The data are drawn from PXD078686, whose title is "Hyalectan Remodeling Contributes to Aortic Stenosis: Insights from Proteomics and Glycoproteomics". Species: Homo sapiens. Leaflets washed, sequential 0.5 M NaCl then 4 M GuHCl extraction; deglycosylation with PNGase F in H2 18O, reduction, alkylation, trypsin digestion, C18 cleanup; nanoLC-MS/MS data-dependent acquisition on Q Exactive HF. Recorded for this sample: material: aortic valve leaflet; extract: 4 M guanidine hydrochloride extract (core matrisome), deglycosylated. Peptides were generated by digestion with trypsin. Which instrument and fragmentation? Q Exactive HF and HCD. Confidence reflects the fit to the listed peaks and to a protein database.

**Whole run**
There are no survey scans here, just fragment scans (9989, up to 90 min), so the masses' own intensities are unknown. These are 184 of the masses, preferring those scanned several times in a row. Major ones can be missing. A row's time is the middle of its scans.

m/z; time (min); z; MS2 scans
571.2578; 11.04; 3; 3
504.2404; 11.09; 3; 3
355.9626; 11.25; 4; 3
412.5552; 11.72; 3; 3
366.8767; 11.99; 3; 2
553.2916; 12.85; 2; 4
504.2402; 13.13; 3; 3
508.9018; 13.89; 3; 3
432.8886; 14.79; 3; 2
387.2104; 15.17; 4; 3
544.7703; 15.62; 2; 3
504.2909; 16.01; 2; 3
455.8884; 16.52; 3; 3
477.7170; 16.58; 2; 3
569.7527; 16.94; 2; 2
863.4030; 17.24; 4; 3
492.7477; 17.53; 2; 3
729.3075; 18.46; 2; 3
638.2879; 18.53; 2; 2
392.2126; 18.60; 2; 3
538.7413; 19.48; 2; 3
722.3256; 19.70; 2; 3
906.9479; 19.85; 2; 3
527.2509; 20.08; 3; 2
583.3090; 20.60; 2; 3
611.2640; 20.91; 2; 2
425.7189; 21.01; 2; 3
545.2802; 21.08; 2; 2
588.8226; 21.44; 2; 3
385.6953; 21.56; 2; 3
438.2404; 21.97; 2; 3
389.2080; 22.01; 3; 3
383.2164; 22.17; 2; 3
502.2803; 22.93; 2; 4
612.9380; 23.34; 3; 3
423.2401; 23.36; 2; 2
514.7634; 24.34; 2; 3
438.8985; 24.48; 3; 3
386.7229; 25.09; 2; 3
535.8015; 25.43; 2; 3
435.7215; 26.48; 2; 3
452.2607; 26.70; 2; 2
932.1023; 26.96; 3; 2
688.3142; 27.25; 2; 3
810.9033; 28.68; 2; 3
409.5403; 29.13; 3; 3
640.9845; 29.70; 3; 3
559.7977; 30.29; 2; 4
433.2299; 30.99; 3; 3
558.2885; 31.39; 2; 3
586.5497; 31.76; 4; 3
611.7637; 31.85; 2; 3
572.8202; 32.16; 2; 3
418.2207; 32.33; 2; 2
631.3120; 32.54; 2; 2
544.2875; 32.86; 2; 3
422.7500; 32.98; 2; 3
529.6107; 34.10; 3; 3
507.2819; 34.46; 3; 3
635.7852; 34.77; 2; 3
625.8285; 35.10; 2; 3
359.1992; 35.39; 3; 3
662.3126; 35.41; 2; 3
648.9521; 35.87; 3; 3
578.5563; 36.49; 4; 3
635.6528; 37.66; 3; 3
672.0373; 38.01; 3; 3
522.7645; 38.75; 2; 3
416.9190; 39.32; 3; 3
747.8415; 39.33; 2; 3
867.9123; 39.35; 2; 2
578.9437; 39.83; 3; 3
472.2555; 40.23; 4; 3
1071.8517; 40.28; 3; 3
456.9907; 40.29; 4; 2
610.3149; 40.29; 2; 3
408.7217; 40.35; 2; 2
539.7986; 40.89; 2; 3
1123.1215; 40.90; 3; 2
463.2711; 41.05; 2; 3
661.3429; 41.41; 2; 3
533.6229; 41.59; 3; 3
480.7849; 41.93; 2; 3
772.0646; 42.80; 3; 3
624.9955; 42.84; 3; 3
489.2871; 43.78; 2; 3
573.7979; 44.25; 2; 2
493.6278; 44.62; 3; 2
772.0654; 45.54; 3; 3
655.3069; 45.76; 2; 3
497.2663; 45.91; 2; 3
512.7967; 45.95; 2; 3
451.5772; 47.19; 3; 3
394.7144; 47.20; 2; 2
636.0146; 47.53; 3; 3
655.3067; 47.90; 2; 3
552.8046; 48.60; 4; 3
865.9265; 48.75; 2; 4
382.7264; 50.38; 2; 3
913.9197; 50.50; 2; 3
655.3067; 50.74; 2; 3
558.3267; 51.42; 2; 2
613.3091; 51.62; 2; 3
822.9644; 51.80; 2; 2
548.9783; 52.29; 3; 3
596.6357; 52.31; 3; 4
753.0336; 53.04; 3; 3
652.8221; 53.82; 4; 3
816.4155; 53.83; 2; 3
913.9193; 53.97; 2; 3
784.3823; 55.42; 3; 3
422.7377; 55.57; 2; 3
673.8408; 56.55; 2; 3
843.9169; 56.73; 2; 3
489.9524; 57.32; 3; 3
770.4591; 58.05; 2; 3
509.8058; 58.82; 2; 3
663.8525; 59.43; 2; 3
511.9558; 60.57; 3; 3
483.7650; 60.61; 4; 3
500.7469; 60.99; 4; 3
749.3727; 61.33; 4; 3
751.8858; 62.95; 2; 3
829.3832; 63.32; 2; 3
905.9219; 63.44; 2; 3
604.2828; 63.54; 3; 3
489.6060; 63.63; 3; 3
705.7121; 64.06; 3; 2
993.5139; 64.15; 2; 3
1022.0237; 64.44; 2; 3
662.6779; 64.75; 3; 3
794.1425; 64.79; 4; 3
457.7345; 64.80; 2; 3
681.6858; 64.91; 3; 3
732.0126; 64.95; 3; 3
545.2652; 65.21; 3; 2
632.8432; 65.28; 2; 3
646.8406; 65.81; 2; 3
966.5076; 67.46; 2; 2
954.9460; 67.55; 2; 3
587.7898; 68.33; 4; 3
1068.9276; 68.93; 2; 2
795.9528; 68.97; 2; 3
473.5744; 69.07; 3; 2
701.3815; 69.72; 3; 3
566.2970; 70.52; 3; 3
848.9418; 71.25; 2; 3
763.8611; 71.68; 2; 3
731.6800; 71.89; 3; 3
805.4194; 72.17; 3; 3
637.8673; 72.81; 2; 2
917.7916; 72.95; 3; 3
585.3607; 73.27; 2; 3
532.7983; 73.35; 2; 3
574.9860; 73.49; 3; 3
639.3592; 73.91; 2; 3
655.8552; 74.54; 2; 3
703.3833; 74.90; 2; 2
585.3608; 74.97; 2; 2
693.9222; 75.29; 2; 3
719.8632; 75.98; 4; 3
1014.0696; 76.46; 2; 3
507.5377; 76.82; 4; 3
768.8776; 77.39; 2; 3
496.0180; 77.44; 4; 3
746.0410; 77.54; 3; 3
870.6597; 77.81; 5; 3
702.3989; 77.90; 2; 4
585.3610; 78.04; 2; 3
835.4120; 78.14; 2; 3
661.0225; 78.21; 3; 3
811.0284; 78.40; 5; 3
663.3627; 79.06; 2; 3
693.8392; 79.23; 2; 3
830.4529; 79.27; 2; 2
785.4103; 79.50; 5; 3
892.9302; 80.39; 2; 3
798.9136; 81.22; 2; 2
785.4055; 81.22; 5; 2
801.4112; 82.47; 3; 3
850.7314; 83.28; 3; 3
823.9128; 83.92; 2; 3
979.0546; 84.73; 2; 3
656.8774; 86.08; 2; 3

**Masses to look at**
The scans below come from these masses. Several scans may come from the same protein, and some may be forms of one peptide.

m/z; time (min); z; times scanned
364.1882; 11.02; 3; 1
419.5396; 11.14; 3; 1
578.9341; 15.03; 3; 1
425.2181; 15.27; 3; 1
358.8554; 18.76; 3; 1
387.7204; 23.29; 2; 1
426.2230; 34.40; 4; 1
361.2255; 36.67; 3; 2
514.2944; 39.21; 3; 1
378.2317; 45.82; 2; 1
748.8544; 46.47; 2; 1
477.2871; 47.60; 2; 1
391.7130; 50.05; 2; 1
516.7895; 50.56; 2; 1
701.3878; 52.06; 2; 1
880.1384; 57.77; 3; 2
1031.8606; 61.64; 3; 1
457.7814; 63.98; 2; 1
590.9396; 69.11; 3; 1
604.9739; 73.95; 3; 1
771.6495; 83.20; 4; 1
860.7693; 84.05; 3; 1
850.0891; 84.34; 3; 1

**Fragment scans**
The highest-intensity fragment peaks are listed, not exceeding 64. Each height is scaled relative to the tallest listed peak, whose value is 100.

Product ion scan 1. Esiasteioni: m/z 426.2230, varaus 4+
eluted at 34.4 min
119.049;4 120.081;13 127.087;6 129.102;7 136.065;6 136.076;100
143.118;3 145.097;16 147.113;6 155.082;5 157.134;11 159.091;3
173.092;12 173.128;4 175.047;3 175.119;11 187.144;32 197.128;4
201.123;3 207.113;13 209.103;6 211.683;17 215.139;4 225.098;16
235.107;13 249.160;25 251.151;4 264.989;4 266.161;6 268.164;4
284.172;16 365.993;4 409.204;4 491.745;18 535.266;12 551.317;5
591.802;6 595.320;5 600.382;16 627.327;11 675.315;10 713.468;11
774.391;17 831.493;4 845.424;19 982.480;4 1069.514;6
Top candidate: ATLYALSHAVNNYHK
Conf.: almost certain, 99%
From: Apolipoprotein B-100 (APOB, P04114)
Peak identities: 147.113 [y1 +K] | 284.172 [y2 +H] | 675.315 [y5 +NNY] | 774.391 [y6 +V] | 845.424 [y7 +A] | 982.480 [y8 +H] | 491.745 [y8(2+)] | 1069.514 [y9 +S] | 535.266 [y9(2+)] | 591.802 [y10(2+) +L] | 627.327 [y11(2+) +A] | 173.092 [b2 +AT] | 129.102 [y1-H2O] | 266.161 [y2-H2O] | 155.082 [b2-H2O] | 268.164 [b3-H2O] | 145.097 [a2] | 173.128 [internal LS-CO] | 187.144 [internal TL-CO] | 197.128 [internal TL-H2O] | 201.123 [internal LS] | 207.113 [internal YA-CO] | 209.103 [internal HA] | 215.139 [internal TL] | 225.098 [internal SH] | 235.107 [internal YA] | 136.076 [immonium Y]

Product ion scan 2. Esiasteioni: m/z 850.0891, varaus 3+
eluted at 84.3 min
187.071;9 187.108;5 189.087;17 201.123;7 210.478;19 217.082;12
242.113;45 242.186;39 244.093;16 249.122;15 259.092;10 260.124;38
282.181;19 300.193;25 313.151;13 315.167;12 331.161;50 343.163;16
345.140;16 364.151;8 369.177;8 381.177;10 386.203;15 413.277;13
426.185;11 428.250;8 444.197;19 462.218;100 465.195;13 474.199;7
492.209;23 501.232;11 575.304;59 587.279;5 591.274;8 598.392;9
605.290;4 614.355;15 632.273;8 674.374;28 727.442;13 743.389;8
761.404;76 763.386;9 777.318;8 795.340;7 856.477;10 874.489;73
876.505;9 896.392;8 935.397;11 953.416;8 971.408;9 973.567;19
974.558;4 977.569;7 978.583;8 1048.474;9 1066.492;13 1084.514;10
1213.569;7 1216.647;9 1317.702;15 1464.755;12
Top candidate: STAAMSTYTGIFTDQVLSVLKGEE
Conf.: almost certain, 99%
From: Apolipoprotein C-II (APOC2, P02655)
Peak identities: 462.218 [y4] | 575.304 [y5 +L] | 674.374 [y6 +V] | 761.404 [y7 +S] | 874.489 [y8 +L] | 973.567 [y9 +V] | 1216.647 [y11 +DQ] | 1317.702 [y12 +T] | 1464.755 [y13 +F] | 189.087 [b2 +ST] | 260.124 [b3 +A] | 331.161 [b4 +A] | 971.408 [b10] | 1084.514 [b11 +I] | 259.092 [y2-H2O] | 743.389 [y7-H2O] | 856.477 [y8-H2O] | 242.113 [b3-H2O] | 313.151 [b4-H2O] | 444.197 [b5-H2O] | 632.273 [b7-H2O] | 795.340 [b8-H2O] | 896.392 [b9-H2O] | 953.416 [b10-H2O] | 1066.492 [b11-H2O] | 1213.569 [b12-H2O] | 187.071 [internal GE] | 187.108 [internal SV] | 201.123 [internal LS] | 217.082 [internal TD] | 242.186 [internal LK] | 244.093 [internal DQ] | 249.122 [internal FT] | 282.181 [internal VLS-H2O] | 300.193 [internal VLS] | 315.167 [internal KGE] | 343.163 [internal DQV] | 345.140 [internal TDQ] | 364.151 [internal FTD] | 413.277 [internal LSVL] | 428.250 [internal QVLS] | 492.209 [internal FTDQ]

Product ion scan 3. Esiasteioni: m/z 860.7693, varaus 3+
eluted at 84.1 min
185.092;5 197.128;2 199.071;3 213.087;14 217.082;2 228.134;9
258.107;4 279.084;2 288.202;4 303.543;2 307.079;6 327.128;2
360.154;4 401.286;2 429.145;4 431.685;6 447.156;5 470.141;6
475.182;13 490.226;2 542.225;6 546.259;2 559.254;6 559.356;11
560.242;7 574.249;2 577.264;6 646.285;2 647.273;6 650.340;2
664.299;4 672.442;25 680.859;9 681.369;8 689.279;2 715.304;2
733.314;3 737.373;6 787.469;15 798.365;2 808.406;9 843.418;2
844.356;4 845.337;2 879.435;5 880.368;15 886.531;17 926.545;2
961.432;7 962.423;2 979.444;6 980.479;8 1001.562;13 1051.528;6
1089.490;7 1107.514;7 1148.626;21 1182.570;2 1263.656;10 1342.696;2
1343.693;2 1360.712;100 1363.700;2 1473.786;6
Top candidate: QSM(+15.99)TLSSEVQIPDFDVDLGTILR
Conf.: almost certain, 99%
From: Apolipoprotein B-100 (APOB, P04114)
Peak identities: 288.202 [y2 +LR] | 401.286 [y3 +I] | 559.356 [y5 +GT] | 672.442 [y6 +L] | 787.469 [y7 +D] | 886.531 [y8 +V] | 1001.562 [y9 +D] | 1148.626 [y10 +F] | 1263.656 [y11 +D] | 1360.712 [y12 +P] | 680.859 [y12(2+)] | 1473.786 [y13 +I] | 577.264 [b5] | 664.299 [b6 +S] | 880.368 [b8 +SE] | 979.444 [b9 +V] | 1107.514 [b10 +Q] | 1342.696 [y12-H2O] | 1343.693 [y12-NH3] | 199.071 [b2-NH3] | 447.156 [b4-NH3] | 559.254 [b5-H2O] | 560.242 [b5-NH3] | 646.285 [b6-H2O] | 647.273 [b6-NH3] | 733.314 [b7-H2O] | 961.432 [b9-H2O] | 962.423 [b9-NH3] | 1089.490 [b10-H2O] | 185.092 [internal PD-CO] | 213.087 [internal PD] | 217.082 [internal SE] | 228.134 [internal VQ] | 360.154 [internal PDF] | 475.182 [internal PDFD] | 574.249 [internal PDFDV] | 689.279 [internal PDFDVD]

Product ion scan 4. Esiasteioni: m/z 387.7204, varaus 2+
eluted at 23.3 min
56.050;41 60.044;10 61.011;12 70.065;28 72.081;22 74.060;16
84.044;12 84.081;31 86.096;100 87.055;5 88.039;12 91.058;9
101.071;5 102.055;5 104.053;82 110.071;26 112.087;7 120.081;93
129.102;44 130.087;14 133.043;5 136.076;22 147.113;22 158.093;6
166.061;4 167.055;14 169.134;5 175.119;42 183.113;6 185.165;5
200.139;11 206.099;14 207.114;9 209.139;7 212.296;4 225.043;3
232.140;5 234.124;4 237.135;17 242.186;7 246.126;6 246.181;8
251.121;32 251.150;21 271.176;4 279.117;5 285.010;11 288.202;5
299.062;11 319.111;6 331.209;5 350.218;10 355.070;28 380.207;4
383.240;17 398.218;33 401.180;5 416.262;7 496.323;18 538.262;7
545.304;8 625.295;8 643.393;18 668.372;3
Top candidate: KAAEEVK
Conf.: more likely than not, 75%
Competing matches: KAEEAVK [less likely, 15%]
The fragments do not clearly separate these candidates.
From: Protein C-mannosyl-transferase DPY19L1 (DPY19L1, Q2PZI1), if the peptide is right
Peak identities under the best match: 147.113 [y1 +K] | 246.181 [y2 +V] | 200.139 [b2 +KA] | 271.176 [b3 +A] | 129.102 [y1-H2O] | 130.087 [y1-NH3] | 183.113 [b2-NH3] | 72.081 [immonium V] | 84.044 [immonium E-H2O] | 84.081 [immonium K-NH3] | 102.055 [immonium E]

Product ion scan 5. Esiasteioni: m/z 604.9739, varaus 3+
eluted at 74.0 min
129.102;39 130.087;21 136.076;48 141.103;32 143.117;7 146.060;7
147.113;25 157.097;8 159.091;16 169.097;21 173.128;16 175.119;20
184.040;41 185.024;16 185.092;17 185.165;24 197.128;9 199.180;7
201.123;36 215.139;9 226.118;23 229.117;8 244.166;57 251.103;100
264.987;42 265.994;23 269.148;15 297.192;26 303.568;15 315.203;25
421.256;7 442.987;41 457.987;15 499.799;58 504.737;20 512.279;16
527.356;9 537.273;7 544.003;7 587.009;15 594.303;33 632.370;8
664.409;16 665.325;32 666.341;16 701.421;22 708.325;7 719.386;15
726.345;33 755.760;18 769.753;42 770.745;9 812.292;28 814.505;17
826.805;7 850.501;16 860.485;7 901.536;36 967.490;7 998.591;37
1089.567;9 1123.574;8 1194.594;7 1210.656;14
Top candidate: DYPAGVTC(+57.02)VWHIVAPK
Conf.: almost certain, 99%
From: Procollagen C-endopeptidase enhancer 2 (PCOLCE2, Q9UKZ9)
Peak identities: 147.113 [y1 +K] | 244.166 [y2 +P] | 315.203 [y3 +A] | 527.356 [y5 +IV] | 664.409 [y6 +H] | 850.501 [y7 +W] | 1210.656 [y10 +TC(+57.02)V] | 719.386 [y13(2+) +AGV] | 512.279 [y14(3+) +P] | 129.102 [y1-H2O] | 130.087 [y1-NH3] | 297.192 [y3-H2O] | 251.103 [a2] | 226.118 [internal PAG] | 421.256 [internal HIVA] | 136.076 [immonium Y] | 159.091 [immonium W]
Probably mixed in: VLPSIVNEVLK/2 at m/z 605.87, with 701.421 [y6] | 814.505 [y7] | 901.536 [y8] | 998.591 [y9]

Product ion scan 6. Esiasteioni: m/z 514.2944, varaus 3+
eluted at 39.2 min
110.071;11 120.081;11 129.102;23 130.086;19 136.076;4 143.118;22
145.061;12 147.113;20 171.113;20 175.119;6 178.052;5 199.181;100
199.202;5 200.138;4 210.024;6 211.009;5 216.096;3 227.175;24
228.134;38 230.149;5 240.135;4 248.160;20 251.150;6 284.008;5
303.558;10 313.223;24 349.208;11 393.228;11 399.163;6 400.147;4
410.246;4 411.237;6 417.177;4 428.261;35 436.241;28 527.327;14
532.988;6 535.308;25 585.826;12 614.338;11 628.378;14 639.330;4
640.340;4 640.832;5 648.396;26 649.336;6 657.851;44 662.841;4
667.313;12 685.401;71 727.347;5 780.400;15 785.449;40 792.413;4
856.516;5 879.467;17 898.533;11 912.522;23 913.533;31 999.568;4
Top candidate: LLSGGNTLHLVSTTK
Conf.: almost certain, 99%
From: Apolipoprotein B-100 (APOB, P04114)
Peak identities: 147.113 [y1 +K] | 248.160 [y2 +T] | 349.208 [y3 +T] | 436.241 [y4 +S] | 535.308 [y5 +V] | 648.396 [y6 +L] | 785.449 [y7 +H] | 393.228 [y7(2+)] | 898.533 [y8 +L] | 585.826 [y11(2+) +GNT] | 614.338 [y12(2+) +G] | 657.851 [y13(2+) +S] | 227.175 [b2 +LL] | 129.102 [y1-H2O] | 130.086 [y1-NH3] | 230.149 [y2-H2O] | 649.336 [y13-NH3(2+)] | 199.181 [a2] | 145.061 [internal SG] | 216.096 [internal NT] | 251.150 [internal LH] | 110.071 [immonium H]

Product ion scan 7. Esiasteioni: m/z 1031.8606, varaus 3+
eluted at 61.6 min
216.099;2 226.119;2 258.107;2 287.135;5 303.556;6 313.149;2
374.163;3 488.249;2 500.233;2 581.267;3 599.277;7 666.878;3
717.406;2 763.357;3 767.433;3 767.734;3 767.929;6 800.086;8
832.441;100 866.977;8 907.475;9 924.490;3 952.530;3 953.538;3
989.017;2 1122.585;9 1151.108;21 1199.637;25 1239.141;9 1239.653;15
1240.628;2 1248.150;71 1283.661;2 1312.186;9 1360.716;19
Top candidate: SAQSPGAPPGPGLEDEVATPAAPRPGFPAVPR
Conf.: highly likely, 90%
From: Perilipin-1 (PLIN1, O60240)
Peak identities: 666.878 [y13(2+)] | 717.406 [y14(2+) +T] | 866.977 [y17(2+) +EVA] | 924.490 [y18(2+) +D] | 989.017 [y19(2+) +E] | 1122.585 [y22(2+) +PGL] | 1151.108 [y23(2+) +G] | 1199.637 [y24(2+) +P] | 1248.150 [y25(2+) +P] | 1283.661 [y26(2+) +A] | 1312.186 [y27(2+) +G] | 1360.716 [y28(2+) +P] | 287.135 [b3 +SAQ] | 374.163 [b4 +S] | 599.277 [b7 +PGA] | 1239.141 [y25-H2O(2+)] | 1239.653 [y25-NH3(2+)] | 581.267 [b7-H2O] | 216.099 [internal QS] | 226.119 [internal PGA] | 313.149 [internal QSP]

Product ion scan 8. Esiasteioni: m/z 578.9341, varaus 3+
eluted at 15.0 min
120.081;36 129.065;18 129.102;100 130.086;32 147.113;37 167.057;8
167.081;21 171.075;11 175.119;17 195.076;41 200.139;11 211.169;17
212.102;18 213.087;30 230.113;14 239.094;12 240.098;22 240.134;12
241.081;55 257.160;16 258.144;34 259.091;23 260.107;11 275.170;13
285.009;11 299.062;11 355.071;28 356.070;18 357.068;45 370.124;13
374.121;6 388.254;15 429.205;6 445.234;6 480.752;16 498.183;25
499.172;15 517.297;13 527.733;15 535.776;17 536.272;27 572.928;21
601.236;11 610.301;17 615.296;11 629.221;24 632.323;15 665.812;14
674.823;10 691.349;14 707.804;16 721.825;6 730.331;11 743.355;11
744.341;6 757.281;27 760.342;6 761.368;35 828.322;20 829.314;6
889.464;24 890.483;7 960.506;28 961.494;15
Top candidate: QEEEMQAKEDELQK
Conf.: almost certain, 99%
From: Myosin-11 (MYH11, P35749)
Peak identities: 147.113 [y1 +K] | 275.170 [y2 +Q] | 388.254 [y3 +L] | 517.297 [y4 +E] | 632.323 [y5 +D] | 761.368 [y6 +E] | 889.464 [y7 +K] | 445.234 [y7(2+)] | 960.506 [y8 +A] | 480.752 [y8(2+)] | 610.301 [y10(2+) +MQ] | 674.823 [y11(2+) +E] | 129.102 [y1-H2O] | 130.086 [y1-NH3] | 257.160 [y2-H2O] | 258.144 [y2-NH3] | 615.296 [y5-NH3] | 743.355 [y6-H2O] | 744.341 [y6-NH3] | 535.776 [y9-H2O(2+)] | 536.272 [y9-NH3(2+)] | 665.812 [y11-H2O(2+)] | 240.098 [b2-H2O] | 241.081 [b2-NH3] | 370.124 [b3-NH3] | 498.183 [b4-H2O] | 629.221 [b5-H2O] | 757.281 [b6-H2O] | 828.322 [b7-H2O] | 601.236 [b10-NH3(2+)] | 230.113 [a2] | 572.928 [prec-H2O(3+)] | 200.139 [internal AK] | 259.091 [internal EE] | 260.107 [internal MQ] | 374.121 [internal EDE]

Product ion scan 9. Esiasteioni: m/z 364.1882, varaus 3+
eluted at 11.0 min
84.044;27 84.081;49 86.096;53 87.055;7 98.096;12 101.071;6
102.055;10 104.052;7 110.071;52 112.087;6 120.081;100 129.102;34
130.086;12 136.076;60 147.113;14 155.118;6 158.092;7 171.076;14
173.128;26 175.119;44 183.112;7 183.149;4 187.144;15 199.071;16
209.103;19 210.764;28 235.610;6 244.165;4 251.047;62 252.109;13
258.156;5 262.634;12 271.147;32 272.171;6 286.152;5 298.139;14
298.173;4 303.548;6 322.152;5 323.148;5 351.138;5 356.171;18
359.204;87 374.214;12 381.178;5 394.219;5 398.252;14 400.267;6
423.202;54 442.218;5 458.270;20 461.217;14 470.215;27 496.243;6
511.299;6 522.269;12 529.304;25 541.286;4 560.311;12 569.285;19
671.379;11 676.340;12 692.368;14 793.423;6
Top candidate: FAHNVVTM(+15.99)R
Conf.: almost certain, 99%
From: Inter-alpha-trypsin inhibitor heavy chain H3 (ITIH3, Q06033)
Peak identities: 175.119 [y1 +R] | 322.152 [y2 +M(+15.99)] | 423.202 [y3 +T] | 522.269 [y4 +V] | 356.171 [b3 +FAH] | 470.215 [b4 +N] | 235.610 [b4(2+)] | 569.285 [b5 +V] | 158.092 [y1-NH3] | 258.156 [y2-CH4SO] | 359.204 [y3-CH4SO] | 458.270 [y4-CH4SO] | 671.379 [y6-CH4SO] | 442.218 [a4] | 541.286 [a5] | 323.148 [internal AHN] | 87.055 [immonium N] | 104.052 [immonium M] | 110.071 [immonium H] | 112.087 [immonium R-NH3] | 120.081 [immonium F]

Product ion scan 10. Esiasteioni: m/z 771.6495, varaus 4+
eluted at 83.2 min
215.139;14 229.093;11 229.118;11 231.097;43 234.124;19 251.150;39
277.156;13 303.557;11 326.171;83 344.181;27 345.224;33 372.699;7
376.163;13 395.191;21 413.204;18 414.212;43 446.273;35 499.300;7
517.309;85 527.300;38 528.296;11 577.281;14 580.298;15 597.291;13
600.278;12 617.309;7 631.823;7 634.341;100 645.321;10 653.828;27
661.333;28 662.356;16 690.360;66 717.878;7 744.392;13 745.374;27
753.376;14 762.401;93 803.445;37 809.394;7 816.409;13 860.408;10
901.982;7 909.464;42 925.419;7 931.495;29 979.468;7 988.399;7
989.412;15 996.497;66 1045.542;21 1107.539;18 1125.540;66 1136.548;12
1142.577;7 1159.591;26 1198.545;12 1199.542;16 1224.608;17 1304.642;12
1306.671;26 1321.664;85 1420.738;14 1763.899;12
Top candidate: IHYLYLQNNFITELPVESFQN(+0.98)ATGLR isolated at M+2
Conf.: more likely than not, 65%
Competing matches: IHYLYLQNNFITELPVESFQNATGLR isolated at M+3 [less likely, 15%]; IHYLYLQNNFITELPVESFQ(+0.98)NATGLR isolated at M+2 [less likely, 10%]
Deamidation and a 13C precursor both add about 1 Da.
From: Prolargin (PRELP, P51888)
Peak identities under the best match: 345.224 [y3 +GLR] | 446.273 [y4 +T] | 517.309 [y5 +A] | 251.150 [b2 +IH] | 414.212 [b3 +Y] | 527.300 [b4 +L] | 690.360 [b5 +Y] | 803.445 [b6 +L] | 931.495 [b7 +Q] | 1045.542 [b8 +N] | 1159.591 [b9 +N] | 580.298 [b9(2+)] | 1306.671 [b10 +F] | 653.828 [b10(2+)] | 499.300 [y5-H2O] | 1142.577 [b9-NH3] | 645.321 [b10-NH3(2+)] | 816.409 [b13-H2O(2+)] | 326.171 [internal PVE] | 344.181 [internal ITE] | 376.163 [internal NNF] | 413.204 [internal PVES]

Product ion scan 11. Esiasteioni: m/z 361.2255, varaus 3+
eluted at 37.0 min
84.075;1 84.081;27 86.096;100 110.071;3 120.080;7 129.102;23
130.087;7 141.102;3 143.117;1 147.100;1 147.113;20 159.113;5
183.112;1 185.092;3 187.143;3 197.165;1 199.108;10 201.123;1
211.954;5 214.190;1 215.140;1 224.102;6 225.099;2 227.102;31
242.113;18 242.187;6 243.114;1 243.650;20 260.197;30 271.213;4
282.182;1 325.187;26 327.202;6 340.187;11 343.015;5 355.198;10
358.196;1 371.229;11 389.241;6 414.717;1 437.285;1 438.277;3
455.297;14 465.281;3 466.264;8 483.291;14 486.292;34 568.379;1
Top candidate: KIPSGLPELK
Conf.: almost certain, 99%
From: Asporin (ASPN, Q9BXN1)
Peak identities: 147.113 [y1 +K] | 260.197 [y2 +L] | 389.241 [y3 +E] | 486.292 [y4 +P] | 243.650 [y4(2+)] | 242.187 [b2 +KI] | 483.291 [b5 +PSG] | 129.102 [y1-H2O] | 130.087 [y1-NH3] | 371.229 [y3-H2O] | 465.281 [b5-H2O] | 466.264 [b5-NH3] | 214.190 [a2] | 455.297 [a5] | 185.092 [internal PS] | 199.108 [internal PE-CO] | 224.102 [internal PSG-H2O] | 227.102 [internal PE] | 242.113 [internal PSG] | 340.187 [internal LPE] | 355.198 [internal IPSG] | 84.081 [immonium K-NH3] | 86.096 [immonium L/I] | 243.114 [internal PSG M+1]

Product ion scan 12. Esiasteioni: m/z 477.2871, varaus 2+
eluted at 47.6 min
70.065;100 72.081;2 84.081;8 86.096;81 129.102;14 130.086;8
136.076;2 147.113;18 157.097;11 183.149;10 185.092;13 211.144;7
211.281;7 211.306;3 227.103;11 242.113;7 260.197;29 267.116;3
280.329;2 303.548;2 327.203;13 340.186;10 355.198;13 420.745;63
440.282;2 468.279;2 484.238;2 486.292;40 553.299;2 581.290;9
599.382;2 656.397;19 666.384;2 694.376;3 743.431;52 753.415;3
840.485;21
Relative to scan 11, this peptide measures about 128.10 Da lighter. The peaks in common include that scan's y1, y2 and y4. Shifted by that mass: scan 11's b5 to 355.198 (b4 here).
Top candidate: IPSGLPELK
Conf.: almost certain, 99%
From: Asporin (ASPN, Q9BXN1)
Peak identities: 147.113 [y1 +K] | 260.197 [y2 +L] | 486.292 [y4 +PE] | 599.382 [y5 +L] | 656.397 [y6 +G] | 743.431 [y7 +S] | 840.485 [y8 +P] | 420.745 [y8(2+)] | 211.144 [b2 +IP] | 355.198 [b4 +SG] | 468.279 [b5 +L] | 694.376 [b7 +PE] | 129.102 [y1-H2O] | 130.086 [y1-NH3] | 183.149 [a2] | 327.203 [a4] | 666.384 [a7] | 157.097 [internal PS-CO] | 185.092 [internal PS] | 227.103 [internal PE] | 242.113 [internal PSG] | 340.186 [internal LPE] | 581.290 [internal PSGLPE] | 70.065 [immonium P] | 84.081 [immonium K-NH3] | 86.096 [immonium L/I]

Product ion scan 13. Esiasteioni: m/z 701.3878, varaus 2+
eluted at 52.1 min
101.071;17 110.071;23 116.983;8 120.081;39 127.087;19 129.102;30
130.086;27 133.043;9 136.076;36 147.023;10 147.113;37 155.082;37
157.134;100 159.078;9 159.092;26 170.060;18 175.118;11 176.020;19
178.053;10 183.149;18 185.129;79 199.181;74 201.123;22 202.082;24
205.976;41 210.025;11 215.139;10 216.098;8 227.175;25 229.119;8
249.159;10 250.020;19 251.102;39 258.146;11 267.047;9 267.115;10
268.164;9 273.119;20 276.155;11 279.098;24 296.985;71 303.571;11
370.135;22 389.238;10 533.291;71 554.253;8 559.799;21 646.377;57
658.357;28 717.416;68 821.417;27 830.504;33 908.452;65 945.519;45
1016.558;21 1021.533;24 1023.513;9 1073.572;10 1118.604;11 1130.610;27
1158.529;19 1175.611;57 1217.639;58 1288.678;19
Top candidate: LASGGADLALGSIEK
Conf.: highly likely, 90%
From: Perilipin-1 (PLIN1, O60240)
Peak identities: 147.113 [y1 +K] | 276.155 [y2 +E] | 389.238 [y3 +I] | 533.291 [y5 +GS] | 646.377 [y6 +L] | 717.416 [y7 +A] | 830.504 [y8 +L] | 945.519 [y9 +D] | 1016.558 [y10 +A] | 1073.572 [y11 +G] | 1130.610 [y12 +G] | 1217.639 [y13 +S] | 1288.678 [y14 +A] | 185.129 [b2 +LA] | 129.102 [y1-H2O] | 130.086 [y1-NH3] | 258.146 [y2-H2O] | 554.253 [b7-H2O] | 157.134 [a2] | 202.082 [internal SGG] | 216.098 [internal ASG] | 273.119 [internal ASGG]

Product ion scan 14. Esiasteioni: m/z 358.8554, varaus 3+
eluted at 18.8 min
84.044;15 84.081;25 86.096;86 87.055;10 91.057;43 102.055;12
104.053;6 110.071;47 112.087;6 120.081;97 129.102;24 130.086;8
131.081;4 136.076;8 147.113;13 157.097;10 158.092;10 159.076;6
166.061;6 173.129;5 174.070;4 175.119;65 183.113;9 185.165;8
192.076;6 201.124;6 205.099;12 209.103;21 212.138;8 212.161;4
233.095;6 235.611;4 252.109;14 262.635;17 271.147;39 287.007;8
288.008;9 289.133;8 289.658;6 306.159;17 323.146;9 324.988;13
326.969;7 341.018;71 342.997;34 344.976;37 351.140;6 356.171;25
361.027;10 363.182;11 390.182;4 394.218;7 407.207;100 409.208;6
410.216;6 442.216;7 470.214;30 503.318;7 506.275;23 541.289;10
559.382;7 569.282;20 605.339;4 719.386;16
Relative to scan 9, the neutral mass is about 16.00 Da lighter. The peaks in common include scan 9's b3, b4, b4(2+), b5 and y1. Shifted by that mass: that scan's y2 to 306.159, y3 to 407.207, y4 to 506.275.
Top candidate: FAHNVVTMR
Conf.: almost certain, 99%
From: Inter-alpha-trypsin inhibitor heavy chain H3 (ITIH3, Q06033)
Peak identities: 175.119 [y1 +R] | 306.159 [y2 +M] | 407.207 [y3 +T] | 506.275 [y4 +V] | 605.339 [y5 +V] | 719.386 [y6 +N] | 356.171 [b3 +FAH] | 470.214 [b4 +N] | 235.611 [b4(2+)] | 569.282 [b5 +V] | 158.092 [y1-NH3] | 289.133 [y2-NH3] | 390.182 [y3-NH3] | 442.216 [a4] | 541.289 [a5] | 173.129 [internal VT-CO] | 183.113 [internal VT-H2O] | 201.124 [internal VT] | 205.099 [internal TM-CO] | 209.103 [internal AH] | 233.095 [internal TM] | 252.109 [internal HN] | 323.146 [internal AHN] | 87.055 [immonium N] | 104.053 [immonium M] | 110.071 [immonium H] | 112.087 [immonium R-NH3] | 120.081 [immonium F]

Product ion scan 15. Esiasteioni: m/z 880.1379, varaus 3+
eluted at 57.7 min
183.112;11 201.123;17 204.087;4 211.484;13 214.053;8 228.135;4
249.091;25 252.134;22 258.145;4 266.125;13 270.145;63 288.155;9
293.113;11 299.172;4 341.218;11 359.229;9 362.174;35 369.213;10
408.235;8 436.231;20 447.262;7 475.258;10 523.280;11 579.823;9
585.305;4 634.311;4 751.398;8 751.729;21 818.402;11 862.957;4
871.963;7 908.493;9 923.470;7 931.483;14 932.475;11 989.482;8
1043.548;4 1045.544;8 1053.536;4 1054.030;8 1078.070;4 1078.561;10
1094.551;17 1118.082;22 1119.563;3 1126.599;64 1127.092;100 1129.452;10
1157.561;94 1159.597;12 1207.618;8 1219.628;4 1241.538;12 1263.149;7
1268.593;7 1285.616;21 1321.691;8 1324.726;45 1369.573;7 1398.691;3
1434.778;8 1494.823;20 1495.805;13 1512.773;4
Top candidate: ISSVPAINNRLEHLYLNNNSIEK
Conf.: highly likely, 90%
From: Prolargin (PRELP, P51888)
Peak identities: 818.402 [y7] | 931.483 [y8 +L] | 1094.551 [y9 +Y] | 1207.618 [y10 +L] | 871.963 [y14(2+)] | 1078.070 [y18(2+)] | 1126.599 [y19(2+) +P] | 1219.628 [y21(2+) +SV] | 1263.149 [y22(2+) +S] | 201.123 [b2 +IS] | 288.155 [b3 +S] | 258.145 [y2-H2O] | 862.957 [y14-H2O(2+)] | 1118.082 [y19-NH3(2+)] | 183.112 [b2-H2O] | 270.145 [b3-H2O] | 369.213 [b4-H2O] | 299.172 [internal AIN] | 1127.092 [y19(2+) M+1]

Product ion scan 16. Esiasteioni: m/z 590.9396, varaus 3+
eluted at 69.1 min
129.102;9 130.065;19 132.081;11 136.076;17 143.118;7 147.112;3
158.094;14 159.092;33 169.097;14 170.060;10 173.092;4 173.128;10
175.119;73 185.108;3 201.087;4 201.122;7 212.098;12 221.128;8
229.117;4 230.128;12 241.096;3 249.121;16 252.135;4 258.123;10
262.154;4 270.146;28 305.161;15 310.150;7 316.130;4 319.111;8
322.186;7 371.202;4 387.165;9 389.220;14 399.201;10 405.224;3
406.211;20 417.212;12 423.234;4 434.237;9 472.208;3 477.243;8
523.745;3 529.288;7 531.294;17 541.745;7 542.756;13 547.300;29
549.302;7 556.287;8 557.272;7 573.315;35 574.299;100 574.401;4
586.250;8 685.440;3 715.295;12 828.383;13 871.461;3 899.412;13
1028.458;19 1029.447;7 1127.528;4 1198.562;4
Top candidate: WAWEAVEALENHC(+57.02)R
Conf.: almost certain, 99%
From: Mannosyl-oligosaccharide 1,2-alpha-mannosidase IA (MAN1A1, P33908)
Peak identities: 175.119 [y1 +R] | 472.208 [y3 +HC(+57.02)] | 586.250 [y4 +N] | 715.295 [y5 +E] | 828.383 [y6 +L] | 899.412 [y7 +A] | 1028.458 [y8 +E] | 1127.528 [y9 +V] | 1198.562 [y10 +A] | 258.123 [b2 +WA] | 158.094 [y1-NH3] | 230.128 [a2] | 387.165 [internal AWE] | 159.092 [immonium W]

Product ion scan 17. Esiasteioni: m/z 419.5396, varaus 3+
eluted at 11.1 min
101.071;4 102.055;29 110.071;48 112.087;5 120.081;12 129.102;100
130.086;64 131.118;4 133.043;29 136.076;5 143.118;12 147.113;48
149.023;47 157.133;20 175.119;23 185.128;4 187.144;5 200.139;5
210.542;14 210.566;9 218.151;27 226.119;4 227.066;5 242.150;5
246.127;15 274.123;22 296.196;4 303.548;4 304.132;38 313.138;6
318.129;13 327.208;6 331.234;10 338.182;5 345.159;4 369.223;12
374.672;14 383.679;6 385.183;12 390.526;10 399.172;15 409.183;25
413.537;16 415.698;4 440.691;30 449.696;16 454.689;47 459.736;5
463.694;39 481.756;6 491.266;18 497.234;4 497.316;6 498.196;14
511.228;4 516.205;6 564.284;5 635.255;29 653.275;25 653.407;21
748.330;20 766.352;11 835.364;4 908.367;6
Top candidate: EDDRHLC(+57.02)LAK
Conf.: almost certain, 99%
From: Olfactomedin-like protein 3 (OLFML3, Q9NRN5)
Peak identities: 147.113 [y1 +K] | 218.151 [y2 +A] | 331.234 [y3 +L] | 491.266 [y4 +C(+57.02)] | 338.182 [y8(3+)] | 564.284 [y9(2+) +D] | 516.205 [b4] | 653.275 [b5 +H] | 766.352 [b6 +L] | 383.679 [b6(2+)] | 463.694 [b7(2+) +C(+57.02)] | 129.102 [y1-H2O] | 130.086 [y1-NH3] | 200.139 [y2-H2O] | 227.066 [b2-H2O] | 498.196 [b4-H2O] | 635.255 [b5-H2O] | 318.129 [b5-H2O(2+)] | 748.330 [b6-H2O] | 374.672 [b6-H2O(2+)] | 908.367 [b7-H2O] | 454.689 [b7-H2O(2+)] | 511.228 [b8-H2O(2+)] | 102.055 [a1] | 413.537 [prec-H2O(3+)] | 157.133 [internal LA-CO] | 185.128 [internal LA] | 246.127 [internal LC(+57.02)-CO] | 274.123 [internal LC(+57.02)] | 345.159 [internal C(+57.02)LA] | 110.071 [immonium H] | 112.087 [immonium R-NH3] | 133.043 [immonium C(cam)]

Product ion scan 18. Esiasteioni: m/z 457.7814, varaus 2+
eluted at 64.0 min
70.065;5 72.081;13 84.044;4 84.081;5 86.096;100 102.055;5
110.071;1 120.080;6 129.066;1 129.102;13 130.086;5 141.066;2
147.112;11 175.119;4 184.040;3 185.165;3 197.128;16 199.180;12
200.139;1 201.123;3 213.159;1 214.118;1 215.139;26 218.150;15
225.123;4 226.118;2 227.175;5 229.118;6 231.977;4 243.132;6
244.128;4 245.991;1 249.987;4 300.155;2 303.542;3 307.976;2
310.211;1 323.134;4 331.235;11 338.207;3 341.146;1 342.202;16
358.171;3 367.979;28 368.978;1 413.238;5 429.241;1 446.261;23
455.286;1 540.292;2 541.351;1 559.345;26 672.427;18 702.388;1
Top candidate: ELLLDLAK
Conf.: almost certain, 98%
From: Inhibin beta C chain (INHBC, P55103) (or a close relative)
Peak identities: 147.112 [y1 +K] | 218.150 [y2 +A] | 331.235 [y3 +L] | 446.261 [y4 +D] | 559.345 [y5 +L] | 672.427 [y6 +L] | 243.132 [b2 +EL] | 129.102 [y1-H2O] | 130.086 [y1-NH3] | 200.139 [y2-H2O] | 201.123 [y2-NH3] | 225.123 [b2-H2O] | 338.207 [b3-H2O] | 102.055 [a1] | 215.139 [a2] | 199.180 [internal LL-CO] | 227.175 [internal LL] | 229.118 [internal LD] | 300.155 [internal DLA] | 342.202 [internal LLD] | 413.238 [internal LDLA] | 455.286 [internal LLLD] | 84.044 [immonium E-H2O] | 84.081 [immonium K-NH3] | 86.096 [immonium L/I]

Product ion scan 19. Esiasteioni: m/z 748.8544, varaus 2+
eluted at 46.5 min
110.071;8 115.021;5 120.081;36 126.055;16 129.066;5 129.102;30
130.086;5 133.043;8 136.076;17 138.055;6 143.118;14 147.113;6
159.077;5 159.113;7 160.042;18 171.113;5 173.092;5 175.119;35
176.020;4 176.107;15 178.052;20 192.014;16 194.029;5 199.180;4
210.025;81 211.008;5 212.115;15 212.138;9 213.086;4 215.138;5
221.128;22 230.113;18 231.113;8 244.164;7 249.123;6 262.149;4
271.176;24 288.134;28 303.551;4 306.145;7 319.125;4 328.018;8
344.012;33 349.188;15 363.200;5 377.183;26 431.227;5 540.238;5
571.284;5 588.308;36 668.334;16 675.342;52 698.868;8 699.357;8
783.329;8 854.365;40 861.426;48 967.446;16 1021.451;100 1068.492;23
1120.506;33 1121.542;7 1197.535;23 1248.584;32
Top candidate: FTGAVC(+57.02)WSGPASTR
Conf.: almost certain, 99%
From: Angiopoietin-related protein 6 (ANGPTL6, Q8NI99)
Peak identities: 175.119 [y1 +R] | 363.200 [y3 +ST] | 588.308 [y6 +GPA] | 675.342 [y7 +S] | 861.426 [y8 +W] | 1021.451 [y9 +C(+57.02)] | 1120.506 [y10 +V] | 1248.584 [y12 +GA] | 249.123 [b2 +FT] | 306.145 [b3 +G] | 377.183 [b4 +A] | 571.284 [y6-NH3] | 231.113 [b2-H2O] | 288.134 [b3-H2O] | 221.128 [a2] | 349.188 [a4] | 129.066 [internal GA] | 143.118 [internal AV-CO] | 159.077 [internal TG] | 171.113 [internal AV] | 230.113 [internal TGA] | 120.081 [immonium F] | 133.043 [immonium C(cam)]

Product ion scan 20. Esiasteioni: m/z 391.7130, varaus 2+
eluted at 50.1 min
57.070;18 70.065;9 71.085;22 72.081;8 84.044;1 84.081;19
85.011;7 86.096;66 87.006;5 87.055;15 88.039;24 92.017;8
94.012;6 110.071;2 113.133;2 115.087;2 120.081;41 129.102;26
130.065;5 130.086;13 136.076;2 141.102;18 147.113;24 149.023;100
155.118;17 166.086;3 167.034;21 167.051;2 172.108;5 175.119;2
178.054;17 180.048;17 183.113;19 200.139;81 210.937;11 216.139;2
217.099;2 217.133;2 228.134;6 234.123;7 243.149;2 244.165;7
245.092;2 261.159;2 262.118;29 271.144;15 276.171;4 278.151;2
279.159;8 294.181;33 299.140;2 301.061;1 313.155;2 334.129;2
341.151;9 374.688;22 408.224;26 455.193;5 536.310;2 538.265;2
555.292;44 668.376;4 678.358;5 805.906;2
Top candidate: KAAAYMK
Conf.: more likely than not, 75%
Competing matches: none of these [less likely, 25%]
From: Protein phosphatase 1 regulatory subunit 21 (PPP1R21, Q6ZMI0), if the peptide is right
Peak identities: 147.113 [y1 +K] | 278.151 [y2 +M] | 200.139 [b2 +KA] | 129.102 [y1-H2O] | 130.086 [y1-NH3] | 183.113 [b2-NH3] | 84.081 [immonium K-NH3] | 136.076 [immonium Y]

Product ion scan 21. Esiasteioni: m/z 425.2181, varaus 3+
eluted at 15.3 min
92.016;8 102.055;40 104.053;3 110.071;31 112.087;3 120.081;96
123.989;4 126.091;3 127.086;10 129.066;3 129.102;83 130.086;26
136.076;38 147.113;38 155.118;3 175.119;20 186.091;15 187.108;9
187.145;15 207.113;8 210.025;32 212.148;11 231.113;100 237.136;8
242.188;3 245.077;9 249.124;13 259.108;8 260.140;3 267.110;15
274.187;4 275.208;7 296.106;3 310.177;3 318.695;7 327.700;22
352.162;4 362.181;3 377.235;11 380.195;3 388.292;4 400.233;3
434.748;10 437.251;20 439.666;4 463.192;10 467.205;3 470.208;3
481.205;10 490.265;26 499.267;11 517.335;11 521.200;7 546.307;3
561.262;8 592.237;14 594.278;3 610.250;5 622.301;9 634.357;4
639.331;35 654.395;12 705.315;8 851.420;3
Top candidate: EFEDVHELKK
Conf.: almost certain, 99%
From: Leucine-rich repeat-containing protein 17 (LRRC17, Q8N6Y2)
Peak identities: 147.113 [y1 +K] | 275.208 [y2 +K] | 388.292 [y3 +L] | 517.335 [y4 +E] | 654.395 [y5 +H] | 327.700 [y5(2+)] | 377.235 [y6(2+) +V] | 434.748 [y7(2+) +D] | 499.267 [y8(2+) +E] | 129.102 [y1-H2O] | 130.086 [y1-NH3] | 318.695 [y5-H2O(2+)] | 490.265 [y8-H2O(2+)] | 259.108 [b2-H2O] | 102.055 [a1] | 249.124 [a2] | 352.162 [internal DVH] | 362.181 [internal HEL-H2O] | 380.195 [internal HEL] | 481.205 [internal EDVH] | 110.071 [immonium H] | 120.081 [immonium F]

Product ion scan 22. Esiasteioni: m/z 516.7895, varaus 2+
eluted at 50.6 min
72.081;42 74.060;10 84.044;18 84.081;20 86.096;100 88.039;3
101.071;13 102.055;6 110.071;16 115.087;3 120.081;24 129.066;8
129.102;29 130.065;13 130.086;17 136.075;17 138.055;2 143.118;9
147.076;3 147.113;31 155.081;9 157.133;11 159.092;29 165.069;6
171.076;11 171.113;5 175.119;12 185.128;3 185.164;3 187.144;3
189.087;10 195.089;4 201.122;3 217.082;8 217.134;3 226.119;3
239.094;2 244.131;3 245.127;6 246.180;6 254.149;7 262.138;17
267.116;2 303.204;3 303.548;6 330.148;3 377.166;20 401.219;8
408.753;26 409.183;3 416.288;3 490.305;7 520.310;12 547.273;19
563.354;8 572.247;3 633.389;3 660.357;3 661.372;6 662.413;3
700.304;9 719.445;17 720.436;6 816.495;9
Top candidate: TDPGVFIGVK
Conf.: almost certain, 99%
From: Interleukin-33 (IL33, O95760)
Peak identities: 147.113 [y1 +K] | 246.180 [y2 +V] | 303.204 [y3 +G] | 416.288 [y4 +I] | 563.354 [y5 +F] | 662.413 [y6 +V] | 719.445 [y7 +G] | 816.495 [y8 +P] | 408.753 [y8(2+)] | 217.082 [b2 +TD] | 129.102 [y1-H2O] | 130.086 [y1-NH3] | 74.060 [a1] | 189.087 [a2] | 143.118 [internal IG-CO] | 155.081 [internal PG] | 171.113 [internal IG] | 254.149 [internal PGV] | 401.219 [internal PGVF] | 72.081 [immonium V] | 84.081 [immonium K-NH3] | 86.096 [immonium L/I] | 88.039 [immonium D] | 120.081 [immonium F]

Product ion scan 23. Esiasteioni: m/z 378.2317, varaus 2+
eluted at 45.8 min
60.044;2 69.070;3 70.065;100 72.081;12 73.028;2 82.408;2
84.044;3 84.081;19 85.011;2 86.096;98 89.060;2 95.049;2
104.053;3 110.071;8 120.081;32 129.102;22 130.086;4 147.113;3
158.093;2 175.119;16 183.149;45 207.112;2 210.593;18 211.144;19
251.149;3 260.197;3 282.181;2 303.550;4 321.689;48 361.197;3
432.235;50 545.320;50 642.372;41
Top candidate: IPKAGNR
Conf.: about even, 60%
Competing matches: none of these [about even, 40%]
From: Nucleolus and neural progenitor protein (NEPRO, Q6NW34), if the peptide is right
Peak identities: 175.119 [y1 +R] | 545.320 [y5] | 642.372 [y6 +P] | 321.689 [y6(2+)] | 211.144 [b2 +IP] | 158.093 [y1-NH3] | 183.149 [a2] | 70.065 [immonium P] | 84.081 [immonium K-NH3] | 86.096 [immonium L/I]

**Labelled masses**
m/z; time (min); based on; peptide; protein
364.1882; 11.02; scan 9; FAHNVVTM(+15.99)R; ITIH3
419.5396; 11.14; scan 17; EDDRHLC(+57.02)LAK; OLFML3
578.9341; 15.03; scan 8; QEEEMQAKEDELQK; MYH11
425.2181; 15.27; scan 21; EFEDVHELKK; LRRC17
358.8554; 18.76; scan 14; FAHNVVTMR; ITIH3
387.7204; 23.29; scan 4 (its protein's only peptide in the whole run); KAAEEVK (uncertain); DPY19L1, if the peptide is right (rests on one peptide)
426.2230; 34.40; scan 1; ATLYALSHAVNNYHK; APOB
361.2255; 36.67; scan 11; KIPSGLPELK; ASPN
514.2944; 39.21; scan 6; LLSGGNTLHLVSTTK; APOB
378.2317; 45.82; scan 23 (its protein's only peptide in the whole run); IPKAGNR (uncertain); NEPRO, if the peptide is right (rests on one peptide)
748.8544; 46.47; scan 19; FTGAVC(+57.02)WSGPASTR; ANGPTL6
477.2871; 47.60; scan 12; IPSGLPELK; ASPN
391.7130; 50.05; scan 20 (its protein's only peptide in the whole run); KAAAYMK (uncertain); PPP1R21, if the peptide is right (rests on one peptide)
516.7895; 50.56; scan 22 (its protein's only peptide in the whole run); TDPGVFIGVK; IL33 (rests on one peptide)
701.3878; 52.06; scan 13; LASGGADLALGSIEK; PLIN1
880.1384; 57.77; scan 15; ISSVPAINNRLEHLYLNNNSIEK; PRELP
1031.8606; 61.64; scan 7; SAQSPGAPPGPGLEDEVATPAAPRPGFPAVPR; PLIN1
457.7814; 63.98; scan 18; ELLLDLAK; INHBC (or a close relative)
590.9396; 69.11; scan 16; WAWEAVEALENHC(+57.02)R; MAN1A1
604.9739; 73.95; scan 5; DYPAGVTC(+57.02)VWHIVAPK; PCOLCE2
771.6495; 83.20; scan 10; IHYLYLQNNFITELPVESFQN(+0.98)ATGLR isolated at M+2 (uncertain); PRELP
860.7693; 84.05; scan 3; QSM(+15.99)TLSSEVQIPDFDVDLGTILR; APOB
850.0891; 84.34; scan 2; STAAMSTYTGIFTDQVLSVLKGEE; APOC2

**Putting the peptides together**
- Scans 1, 3 and 6: 3 peptides of Apolipoprotein B-100 (APOB, P04114). These scans cover residues 440-454, 935-949 and 1056-1078 of its 4563 residues.
- Scans 7 and 13: 2 peptides of Perilipin-1 (PLIN1, O60240). These scans cover residues 172-186 and 458-489 of its 522 residues.
- Scans 10 and 15: 2 peptides of Prolargin (PRELP, P51888). These scans cover residues 104-129 and 303-325 of its 382 residues.
- Scans 11 and 12: 2 peptides of Asporin (ASPN, Q9BXN1). These scans cover residues 303-312 of its 380 residues.